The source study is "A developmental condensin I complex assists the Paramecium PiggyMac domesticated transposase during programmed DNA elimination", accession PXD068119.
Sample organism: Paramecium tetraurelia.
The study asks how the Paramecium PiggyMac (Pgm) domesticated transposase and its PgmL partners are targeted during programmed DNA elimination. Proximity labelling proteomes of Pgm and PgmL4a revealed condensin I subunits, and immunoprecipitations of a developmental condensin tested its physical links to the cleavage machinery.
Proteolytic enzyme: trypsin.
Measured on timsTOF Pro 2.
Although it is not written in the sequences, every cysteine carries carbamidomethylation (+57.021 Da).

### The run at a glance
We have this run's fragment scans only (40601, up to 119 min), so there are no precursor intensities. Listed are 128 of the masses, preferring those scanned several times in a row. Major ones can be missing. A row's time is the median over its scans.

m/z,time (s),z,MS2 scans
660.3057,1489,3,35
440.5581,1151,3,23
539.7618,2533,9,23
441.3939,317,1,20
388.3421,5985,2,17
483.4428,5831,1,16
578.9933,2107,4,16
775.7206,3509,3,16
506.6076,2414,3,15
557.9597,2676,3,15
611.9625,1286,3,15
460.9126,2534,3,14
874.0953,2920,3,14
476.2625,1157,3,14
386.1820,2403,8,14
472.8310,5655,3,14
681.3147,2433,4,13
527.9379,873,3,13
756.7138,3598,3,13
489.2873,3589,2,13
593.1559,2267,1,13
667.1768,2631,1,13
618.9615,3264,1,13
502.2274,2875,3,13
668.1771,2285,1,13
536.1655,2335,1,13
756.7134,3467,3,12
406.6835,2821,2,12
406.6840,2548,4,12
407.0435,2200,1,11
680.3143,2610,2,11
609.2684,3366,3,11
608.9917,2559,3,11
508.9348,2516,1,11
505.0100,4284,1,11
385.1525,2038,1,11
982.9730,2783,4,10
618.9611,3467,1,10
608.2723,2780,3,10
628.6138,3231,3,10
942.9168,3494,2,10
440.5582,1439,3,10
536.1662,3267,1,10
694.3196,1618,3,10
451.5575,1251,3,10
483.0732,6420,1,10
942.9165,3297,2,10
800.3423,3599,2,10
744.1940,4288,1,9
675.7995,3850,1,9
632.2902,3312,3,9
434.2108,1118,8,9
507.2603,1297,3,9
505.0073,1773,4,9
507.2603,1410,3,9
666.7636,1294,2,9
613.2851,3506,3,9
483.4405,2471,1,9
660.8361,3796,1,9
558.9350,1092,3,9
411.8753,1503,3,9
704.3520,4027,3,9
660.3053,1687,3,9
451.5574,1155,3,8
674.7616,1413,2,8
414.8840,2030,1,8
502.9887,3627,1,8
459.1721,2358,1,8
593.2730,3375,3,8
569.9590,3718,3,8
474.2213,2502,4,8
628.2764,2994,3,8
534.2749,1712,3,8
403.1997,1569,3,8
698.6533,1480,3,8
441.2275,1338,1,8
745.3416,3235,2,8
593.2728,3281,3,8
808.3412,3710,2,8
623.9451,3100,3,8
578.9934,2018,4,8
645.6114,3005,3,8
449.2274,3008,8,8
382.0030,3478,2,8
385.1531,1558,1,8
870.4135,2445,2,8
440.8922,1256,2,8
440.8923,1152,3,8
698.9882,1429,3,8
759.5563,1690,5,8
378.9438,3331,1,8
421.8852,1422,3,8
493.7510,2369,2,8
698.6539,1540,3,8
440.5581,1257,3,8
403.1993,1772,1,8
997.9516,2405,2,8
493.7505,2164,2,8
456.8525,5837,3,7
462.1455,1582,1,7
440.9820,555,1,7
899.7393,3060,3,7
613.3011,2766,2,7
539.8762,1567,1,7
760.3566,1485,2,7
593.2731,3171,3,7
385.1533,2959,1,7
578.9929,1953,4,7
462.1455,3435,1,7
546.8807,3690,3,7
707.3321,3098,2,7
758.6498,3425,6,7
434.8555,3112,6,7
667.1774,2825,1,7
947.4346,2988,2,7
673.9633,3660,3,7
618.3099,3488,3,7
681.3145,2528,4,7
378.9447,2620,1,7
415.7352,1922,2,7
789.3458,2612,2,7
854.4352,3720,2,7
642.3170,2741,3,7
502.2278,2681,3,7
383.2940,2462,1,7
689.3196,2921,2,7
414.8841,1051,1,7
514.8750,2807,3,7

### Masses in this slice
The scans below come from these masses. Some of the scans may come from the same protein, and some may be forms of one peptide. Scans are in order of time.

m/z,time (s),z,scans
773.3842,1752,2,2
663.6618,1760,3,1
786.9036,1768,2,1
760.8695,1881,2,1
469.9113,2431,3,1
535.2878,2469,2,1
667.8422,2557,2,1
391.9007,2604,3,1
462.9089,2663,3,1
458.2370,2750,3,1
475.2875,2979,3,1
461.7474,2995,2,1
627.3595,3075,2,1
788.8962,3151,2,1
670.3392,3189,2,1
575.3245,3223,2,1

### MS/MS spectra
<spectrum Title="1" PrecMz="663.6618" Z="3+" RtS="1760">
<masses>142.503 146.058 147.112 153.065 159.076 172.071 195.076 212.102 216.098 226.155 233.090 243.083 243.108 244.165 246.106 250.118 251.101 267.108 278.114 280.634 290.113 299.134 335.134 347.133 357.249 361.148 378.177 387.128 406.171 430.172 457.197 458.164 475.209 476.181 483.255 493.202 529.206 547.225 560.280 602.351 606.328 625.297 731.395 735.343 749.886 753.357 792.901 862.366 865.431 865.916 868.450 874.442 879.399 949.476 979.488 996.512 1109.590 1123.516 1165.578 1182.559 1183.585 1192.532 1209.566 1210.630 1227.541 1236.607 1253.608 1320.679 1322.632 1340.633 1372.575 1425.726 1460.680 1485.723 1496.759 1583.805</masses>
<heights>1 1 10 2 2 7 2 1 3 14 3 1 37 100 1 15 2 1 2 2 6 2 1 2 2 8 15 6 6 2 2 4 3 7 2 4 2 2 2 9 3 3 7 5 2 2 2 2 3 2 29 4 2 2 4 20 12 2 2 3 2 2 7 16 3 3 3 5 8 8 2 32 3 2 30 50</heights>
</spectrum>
What each peak is: 147.112: y1 +K; 244.165: y2 +P; 357.249: y3 +I; 602.351: y6 +GST; 731.395: y7 +E; 868.450: y8 +H; 996.512: y9 +Q; 1109.590: y10 +I; 1210.630: y11 +T; 1425.726: y13 +SQ; 1496.759: y14 +A; 1583.805: y15 +S; 243.108: b3 +AGN; 406.171: b4 +Y; 493.202: b5 +S; 226.155: y2-H2O; 979.488: y9-NH3; 1320.679: y12-H2O; 476.181: b5-NH3; 862.366: b9-H2O; 378.177: a4; 159.076: SA internal; 172.071: GN internal; 216.098: SQ internal; 233.090: YS-H2O internal; 246.106: SAS internal; 250.118: NY-CO internal; 251.101: YS internal; 267.108: HE internal; 278.114: NY internal; 335.134: GNY internal
Rank 1: AGNYSASQTIQHEGSTIPK
Conf.: 0.99
Other contenders: none
Protein: Adenosine kinase (GSPATT00023892001, A0E797)

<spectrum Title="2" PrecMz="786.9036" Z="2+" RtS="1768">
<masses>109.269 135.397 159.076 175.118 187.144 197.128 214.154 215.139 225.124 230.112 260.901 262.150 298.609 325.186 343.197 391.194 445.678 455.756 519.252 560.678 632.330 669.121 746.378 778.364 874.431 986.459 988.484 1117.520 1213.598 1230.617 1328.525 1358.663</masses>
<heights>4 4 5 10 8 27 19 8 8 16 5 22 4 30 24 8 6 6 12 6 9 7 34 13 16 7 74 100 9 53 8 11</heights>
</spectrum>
What each peak is: 175.118: y1 +R; 262.150: y2 +S; 391.194: y3 +E; 519.252: y4 +Q; 632.330: y5 +L; 746.378: y6 +N; 874.431: y7 +Q; 988.484: y8 +N; 1117.520: y9 +E; 1230.617: y10 +I; 1358.663: y11 +Q; 215.139: b2 +LT; 343.197: b3 +Q; 197.128: b2-H2O; 325.186: b3-H2O; 187.144: a2; 230.112: TQ internal
Rank 1: LTQIENQNLQESR
Conf.: 0.99
Other contenders: none
Protein: Uncharacterized protein (GSPATT00018085001, A0DL51)

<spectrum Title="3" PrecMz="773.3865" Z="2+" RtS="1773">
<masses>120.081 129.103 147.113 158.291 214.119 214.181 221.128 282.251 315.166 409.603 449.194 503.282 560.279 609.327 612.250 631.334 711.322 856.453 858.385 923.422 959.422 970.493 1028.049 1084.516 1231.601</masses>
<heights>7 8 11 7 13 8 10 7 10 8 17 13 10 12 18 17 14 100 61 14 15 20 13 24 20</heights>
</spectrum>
What each peak is: 147.113: y1 +K; 503.282: y4 +NIE; 631.334: y5 +Q; 856.453: y7 +PQ; 970.493: y8 +N; 1231.601: y10 +FN; 214.119: b2 +VN; 315.166: b3 +T; 129.103: y1-H2O; 120.081: immonium F
Rank 1: VNTFNNPQQNIEK
Conf.: 0.99
Other contenders: none
Protein: Small ribosomal subunit protein mS35 mitochondrial conserved domain-containing protein (GSPATT00020943001, A0DW73)

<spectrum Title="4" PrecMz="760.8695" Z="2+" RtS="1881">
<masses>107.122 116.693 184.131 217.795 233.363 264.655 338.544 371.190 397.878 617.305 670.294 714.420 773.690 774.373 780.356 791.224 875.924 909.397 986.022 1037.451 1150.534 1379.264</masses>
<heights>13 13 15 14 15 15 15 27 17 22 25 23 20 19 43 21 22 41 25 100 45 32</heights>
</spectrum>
What each peak is: 617.305: y5; 780.356: y6 +Y; 909.397: y7 +E; 1037.451: y8 +Q; 1150.534: y9 +I; 371.190: b3 +IEQ
Rank 1: IEQIQEYQEANR
Conf.: 0.90
Other contenders: none
Protein: a variant or close relative of Trichocyst matrix protein (GSPATT00017389001, A0DJ15)

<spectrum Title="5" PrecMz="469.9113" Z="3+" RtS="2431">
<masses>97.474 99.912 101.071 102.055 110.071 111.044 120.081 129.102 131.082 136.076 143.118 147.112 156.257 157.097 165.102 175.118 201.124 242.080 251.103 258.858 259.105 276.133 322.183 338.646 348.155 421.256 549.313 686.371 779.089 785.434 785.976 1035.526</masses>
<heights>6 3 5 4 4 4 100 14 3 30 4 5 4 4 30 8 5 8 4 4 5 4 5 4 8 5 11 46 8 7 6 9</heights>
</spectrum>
What each peak is: 175.118: y1 +R; 322.183: y2 +F; 421.256: y3 +V; 549.313: y4 +Q; 686.371: y5 +H; 785.434: y6 +V; 1035.526: y8 +SY; 276.133: b2 +FQ; 259.105: b2-NH3; 251.103: SY internal; 348.155: PSY internal; 101.071: immonium Q; 110.071: immonium H; 120.081: immonium F; 136.076: immonium Y
Rank 1: FQPSYVHQVFR
Conf.: 0.99
Other contenders: none
Protein: histone acetyltransferase (GSPATT00014519001, A0D956)

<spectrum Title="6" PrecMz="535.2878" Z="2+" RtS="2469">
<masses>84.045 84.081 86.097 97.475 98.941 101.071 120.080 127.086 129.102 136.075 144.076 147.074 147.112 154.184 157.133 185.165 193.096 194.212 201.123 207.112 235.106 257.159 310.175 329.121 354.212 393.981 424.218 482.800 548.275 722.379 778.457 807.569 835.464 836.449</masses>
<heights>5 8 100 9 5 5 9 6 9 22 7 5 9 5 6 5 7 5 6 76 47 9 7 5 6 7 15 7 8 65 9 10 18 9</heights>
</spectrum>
What each peak is: 147.112: y1 +K; 310.175: y2 +Y; 424.218: y3 +N; 722.379: y6 +AQV; 835.464: y7 +I; 235.106: b2 +SF; 129.102: y1-H2O; 207.112: a2; 84.045: immonium Q-NH3; 84.081: immonium K-NH3; 86.097: immonium L/I; 101.071: immonium Q; 120.080: immonium F; 136.075: immonium Y
Rank 1: SFIAQVNYK
Conf.: 0.85
Other contenders: none
Protein: Uncharacterized protein (GSPATT00016165001, A0DE56)

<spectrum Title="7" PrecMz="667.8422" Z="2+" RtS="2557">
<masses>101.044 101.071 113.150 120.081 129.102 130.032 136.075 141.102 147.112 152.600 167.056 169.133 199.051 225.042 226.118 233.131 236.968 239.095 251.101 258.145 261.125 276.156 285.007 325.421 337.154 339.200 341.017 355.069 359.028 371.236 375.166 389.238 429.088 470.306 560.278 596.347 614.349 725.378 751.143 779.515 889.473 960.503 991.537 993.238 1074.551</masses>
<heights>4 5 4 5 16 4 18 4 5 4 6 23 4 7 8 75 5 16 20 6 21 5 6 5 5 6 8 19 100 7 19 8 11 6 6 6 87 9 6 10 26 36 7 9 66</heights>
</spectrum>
What each peak is: 147.112: y1 +K; 276.156: y2 +E; 389.238: y3 +I; 614.349: y5 +PQ; 889.473: y7 +FQ; 960.503: y8 +A; 1074.551: y9 +N; 261.125: b2 +M(ox)I; 375.166: b3 +N; 129.102: y1-H2O; 258.145: y2-H2O; 725.378: y6-NH3; 233.131: a2; 226.118: QP internal; 339.200: PQI internal; 101.071: immonium Q; 120.081: immonium F
Rank 1: M(ox)INAFQPQIEK
Conf.: 0.99
Other contenders: none
Protein: asparagine synthase (glutamine-hydrolyzing) (GSPATT00000284001, Q6BFY9)

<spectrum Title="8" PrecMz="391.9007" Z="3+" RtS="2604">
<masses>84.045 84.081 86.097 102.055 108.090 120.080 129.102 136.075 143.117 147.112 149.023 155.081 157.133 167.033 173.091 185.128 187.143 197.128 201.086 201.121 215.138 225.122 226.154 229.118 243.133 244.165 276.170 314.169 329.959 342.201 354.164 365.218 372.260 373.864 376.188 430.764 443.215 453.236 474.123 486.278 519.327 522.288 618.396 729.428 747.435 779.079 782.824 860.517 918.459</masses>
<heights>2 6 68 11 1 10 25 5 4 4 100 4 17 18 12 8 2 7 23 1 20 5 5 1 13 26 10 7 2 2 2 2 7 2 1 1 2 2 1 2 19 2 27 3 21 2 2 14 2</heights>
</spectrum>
What each peak is: 147.112: y1 +K; 244.165: y2 +P; 372.260: y3 +K; 519.327: y4 +F; 618.396: y5 +V; 747.435: y6 +E; 860.517: y7 +L; 430.764: y7²⁺; 185.128: b2 +LA; 314.169: b3 +E; 129.102: y1-H2O; 226.154: y2-H2O; 729.428: y6-H2O; 365.218: y6-H2O²⁺; 486.278: y8-H2O²⁺; 522.288: y9-NH3²⁺; 157.133: a2; 173.091: AE-CO internal; 201.086: AE internal; 201.121: EV-CO internal; 215.138: EL-CO internal; 225.122: EL-H2O internal; 229.118: EV internal; 243.133: EL internal; 276.170: FK internal; 342.201: LEV internal; 376.188: EVF internal; 443.215: AELE internal; 84.045: immonium E-H2O; 84.081: immonium K-NH3; 86.097: immonium L/I; 102.055: immonium E; 120.080: immonium F
Rank 1: LAELEVFKPK
Conf.: 0.99
Other contenders: none
Protein: Uncharacterized protein (GSPATT00002794001, A0DQS7)

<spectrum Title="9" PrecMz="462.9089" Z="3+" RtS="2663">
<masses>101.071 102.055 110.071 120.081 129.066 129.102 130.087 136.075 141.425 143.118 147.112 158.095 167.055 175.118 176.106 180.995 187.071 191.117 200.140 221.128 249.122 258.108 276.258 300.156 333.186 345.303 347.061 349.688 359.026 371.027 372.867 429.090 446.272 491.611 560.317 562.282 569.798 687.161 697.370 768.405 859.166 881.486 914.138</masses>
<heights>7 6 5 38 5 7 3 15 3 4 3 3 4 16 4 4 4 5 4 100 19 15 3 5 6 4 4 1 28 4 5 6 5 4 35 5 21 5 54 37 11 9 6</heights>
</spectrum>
What each peak is: 175.118: y1 +R; 333.186: y3 +SA; 446.272: y4 +L; 560.317: y5 +N; 697.370: y6 +H; 768.405: y7 +A; 881.486: y8 +L; 569.798: y11²⁺ +AGE; 249.122: b2 +TF; 158.095: y1-NH3; 562.282: b11-H2O²⁺; 221.128: a2; 101.071: AG-CO internal; 129.066: AG internal; 187.071: GE internal; 258.108: AGE internal; 300.156: GEL internal; 102.055: immonium E; 110.071: immonium H; 120.081: immonium F
Rank 1: TFAGELAHNLSAR
Conf.: 0.99
Other contenders: none
Protein: 60S ribosomal protein L32 (GSPATT00019112001, A0DPG3)

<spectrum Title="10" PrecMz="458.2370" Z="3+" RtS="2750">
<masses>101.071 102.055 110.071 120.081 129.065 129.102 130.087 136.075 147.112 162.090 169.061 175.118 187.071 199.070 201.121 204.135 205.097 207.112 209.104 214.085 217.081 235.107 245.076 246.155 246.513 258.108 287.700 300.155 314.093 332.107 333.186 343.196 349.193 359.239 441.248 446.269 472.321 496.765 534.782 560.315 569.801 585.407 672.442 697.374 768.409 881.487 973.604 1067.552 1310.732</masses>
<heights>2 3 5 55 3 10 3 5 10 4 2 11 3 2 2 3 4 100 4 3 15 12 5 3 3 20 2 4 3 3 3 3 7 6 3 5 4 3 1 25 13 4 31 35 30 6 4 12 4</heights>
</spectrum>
What each peak is: 175.118: y1 +R; 246.155: y2 +A; 333.186: y3 +S; 446.269: y4 +L; 560.315: y5 +N; 697.374: y6 +H; 349.193: y6²⁺; 768.409: y7 +A; 881.487: y8 +L; 441.248: y8²⁺; 1067.552: y10 +GE; 569.801: y11²⁺ +A; 235.107: b2 +SF; 496.765: y9-H2O²⁺; 207.112: a2; 101.071: AG-CO internal; 129.065: AG internal; 169.061: GE-H2O internal; 187.071: GE internal; 201.121: LS internal; 209.104: AH internal; 258.108: AGE internal; 300.155: GEL internal; 102.055: immonium E; 110.071: immonium H; 120.081: immonium F
Rank 1: SFAGELAHNLSAR
Conf.: 0.99
Other contenders: none
Protein: a variant or close relative of 60S ribosomal protein L32 (GSPATT00019112001, A0DPG3)
Likely interfering peptide: DESLILAR, charge 2, m/z 458.76; its peaks: 245.076: b2; 332.107: b3; 359.239: y3; 472.321: y4; 585.407: y5; 672.442: y6

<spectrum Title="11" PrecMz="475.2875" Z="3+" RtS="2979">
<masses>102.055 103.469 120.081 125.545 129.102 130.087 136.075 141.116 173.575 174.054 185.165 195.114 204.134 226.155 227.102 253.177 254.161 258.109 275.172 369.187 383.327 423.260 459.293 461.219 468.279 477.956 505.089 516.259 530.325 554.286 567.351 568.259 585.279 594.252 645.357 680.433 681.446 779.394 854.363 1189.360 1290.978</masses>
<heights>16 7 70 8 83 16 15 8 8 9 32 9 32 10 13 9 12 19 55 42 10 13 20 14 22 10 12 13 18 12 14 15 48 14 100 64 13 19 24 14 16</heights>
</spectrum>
What each peak is: 204.134: y2 +GK; 275.172: y3 +A; 459.293: y5 +AL; 530.325: y6 +A; 645.357: y7 +D; 567.351: b5; 680.433: b6 +L; 129.102: y1-H2O; 130.087: y1-NH3; 185.165: a2; 258.109: DAA internal; 468.279: LKPE internal; 554.286: PELVD internal; 102.055: immonium E
Rank 1: VLKPELVDAALAGK
Conf.: 0.99
Other contenders: none
Protein: leucine--tRNA ligase (GSPATT00004878001, A0BIY8)

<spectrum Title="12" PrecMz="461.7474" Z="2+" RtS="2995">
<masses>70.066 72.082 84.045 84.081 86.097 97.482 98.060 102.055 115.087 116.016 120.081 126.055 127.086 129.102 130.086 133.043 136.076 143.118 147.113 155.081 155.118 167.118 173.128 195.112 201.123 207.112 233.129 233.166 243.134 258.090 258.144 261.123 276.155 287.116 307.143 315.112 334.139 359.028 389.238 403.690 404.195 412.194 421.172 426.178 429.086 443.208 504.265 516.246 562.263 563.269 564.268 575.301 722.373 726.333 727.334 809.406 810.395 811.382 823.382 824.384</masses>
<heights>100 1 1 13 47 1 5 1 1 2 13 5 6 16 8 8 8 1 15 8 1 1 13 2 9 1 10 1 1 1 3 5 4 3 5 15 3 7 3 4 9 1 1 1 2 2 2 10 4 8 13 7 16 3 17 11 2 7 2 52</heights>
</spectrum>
What each peak is: 147.113: y1 +K; 276.155: y2 +E; 389.238: y3 +I; 504.265: y4 +D; 575.301: y5 +A; 722.373: y6 +F; 809.406: y7 +S; 201.123: b2 +LS; 129.102: y1-H2O; 130.086: y1-NH3; 258.144: y2-H2O; 516.246: b5-H2O; 173.128: a2; 334.139: FAD internal; 421.172: SFAD internal; 84.045: immonium E-H2O; 84.081: immonium K-NH3; 86.097: immonium L/I; 102.055: immonium E; 120.081: immonium F
Rank 1: LSFADIEK
Conf.: 0.99
Other contenders: none
Protein: dihydrolipoyllysine-residue succinyltransferase (GSPATT00019551001, A0DS30)

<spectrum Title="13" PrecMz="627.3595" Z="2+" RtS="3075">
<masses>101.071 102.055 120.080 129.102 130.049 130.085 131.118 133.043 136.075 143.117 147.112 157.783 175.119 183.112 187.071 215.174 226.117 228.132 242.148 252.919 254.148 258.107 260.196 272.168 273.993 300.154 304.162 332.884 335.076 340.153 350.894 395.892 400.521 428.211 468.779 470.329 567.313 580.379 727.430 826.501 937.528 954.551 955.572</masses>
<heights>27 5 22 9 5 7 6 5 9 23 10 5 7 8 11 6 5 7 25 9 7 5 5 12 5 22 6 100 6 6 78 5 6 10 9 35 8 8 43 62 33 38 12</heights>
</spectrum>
What each peak is: 147.112: y1 +K; 260.196: y2 +I; 470.329: y4 +PI; 727.430: y6 +EQ; 826.501: y7 +V; 954.551: y8 +Q; 187.071: b2 +DA; 300.154: b3 +I; 428.211: b4 +Q; 129.102: y1-H2O; 130.085: y1-NH3; 937.528: y8-NH3; 468.779: y8-H2O²⁺; 101.071: immonium Q; 102.055: immonium E
Rank 1: DAIQVEQPIIK
Conf.: 0.99
Other contenders: none
Protein: C2H2-type domain-containing protein (GSPATT00009373001, A0CQF8)

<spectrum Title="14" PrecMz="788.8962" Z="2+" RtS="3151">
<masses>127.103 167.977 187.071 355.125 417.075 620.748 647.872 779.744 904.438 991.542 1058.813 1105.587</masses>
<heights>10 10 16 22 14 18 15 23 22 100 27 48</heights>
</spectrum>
What each peak is: 991.542: y8; 1105.587: y9 +N; 187.071: b2 +EG; 355.125: b4-H2O
Rank 1: EGEGVNPQEYTLIK
Conf.: 0.60
Other contenders: none
Protein: leucine--tRNA ligase (GSPATT00004878001, A0BIY8), if the peptide is right

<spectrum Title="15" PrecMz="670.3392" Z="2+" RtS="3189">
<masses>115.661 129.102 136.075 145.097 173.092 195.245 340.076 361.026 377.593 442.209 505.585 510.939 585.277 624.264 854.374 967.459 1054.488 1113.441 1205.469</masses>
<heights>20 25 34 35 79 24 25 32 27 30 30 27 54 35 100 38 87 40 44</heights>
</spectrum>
What each peak is: 854.374: y6; 967.459: y7 +I; 1054.488: y8 +S; 173.092: b2 +TA; 145.097: a2; 136.075: immonium Y
Rank 1: TALSICELNYR
Conf.: 0.90
Other contenders: none
Protein: Uncharacterized protein (GSPATT00018085001, A0DL51)

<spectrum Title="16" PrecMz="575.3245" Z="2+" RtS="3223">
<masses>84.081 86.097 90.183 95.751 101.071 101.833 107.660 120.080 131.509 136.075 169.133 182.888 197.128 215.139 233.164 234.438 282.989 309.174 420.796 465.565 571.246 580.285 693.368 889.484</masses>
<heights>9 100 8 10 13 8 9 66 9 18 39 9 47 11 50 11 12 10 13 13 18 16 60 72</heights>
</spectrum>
What each peak is: 580.285: y4; 693.368: y5 +I; 889.484: y7 +PV; 233.164: a2; 169.133: PV-CO internal; 197.128: PV internal; 86.097: immonium L/I; 101.071: immonium Q; 120.080: immonium F; 136.075: immonium Y
Rank 1: IFPVIQNYR
Conf.: 0.65
Other contenders: none
Protein: leucine--tRNA ligase (GSPATT00004878001, A0BIY8), if the peptide is right

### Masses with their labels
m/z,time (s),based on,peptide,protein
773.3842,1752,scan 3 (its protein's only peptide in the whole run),VNTFNNPQQNIEK,Small ribosomal subunit protein mS35 mitochondrial conserved domain-containing protein (A0DW73) (rests on one peptide)
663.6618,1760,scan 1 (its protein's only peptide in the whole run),AGNYSASQTIQHEGSTIPK,Adenosine kinase (A0E797) (rests on one peptide)
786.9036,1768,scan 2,LTQIENQNLQESR,Uncharacterized protein (A0DL51)
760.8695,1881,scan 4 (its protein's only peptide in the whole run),IEQIQEYQEANR,a variant or close relative of Trichocyst matrix protein (A0DJ15) (rests on one peptide)
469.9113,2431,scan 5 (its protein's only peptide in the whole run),FQPSYVHQVFR,histone acetyltransferase (A0D956) (rests on one peptide)
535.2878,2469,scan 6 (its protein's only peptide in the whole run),SFIAQVNYK,Uncharacterized protein (A0DE56) (rests on one peptide)
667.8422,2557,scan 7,M(ox)INAFQPQIEK,asparagine synthase (glutamine-hydrolyzing) (Q6BFY9)
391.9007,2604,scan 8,LAELEVFKPK,Uncharacterized protein (A0DQS7)
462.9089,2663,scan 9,TFAGELAHNLSAR,60S ribosomal protein L32 (A0DPG3)
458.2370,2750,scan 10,SFAGELAHNLSAR,a variant or close relative of 60S ribosomal protein L32 (A0DPG3)
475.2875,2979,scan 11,VLKPELVDAALAGK,leucine--tRNA ligase (A0BIY8)
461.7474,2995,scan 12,LSFADIEK,dihydrolipoyllysine-residue succinyltransferase (A0DS30)
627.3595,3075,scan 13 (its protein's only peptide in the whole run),DAIQVEQPIIK,C2H2-type domain-containing protein (A0CQF8) (rests on one peptide)
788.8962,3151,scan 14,EGEGVNPQEYTLIK (uncertain),"leucine--tRNA ligase (A0BIY8), if the peptide is right"
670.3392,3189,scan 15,TALSICELNYR,Uncharacterized protein (A0DL51)
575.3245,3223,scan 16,IFPVIQNYR (uncertain),"leucine--tRNA ligase (A0BIY8), if the peptide is right"

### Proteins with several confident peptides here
- Scans 2 and 15: 2 peptides of Uncharacterized protein (GSPATT00018085001, A0DL51). These scans cover residues 24-47 of its 154 residues.
- Scans 9 and 10: 2 peptides of 60S ribosomal protein L32 (GSPATT00019112001, A0DPG3) or of its close relatives.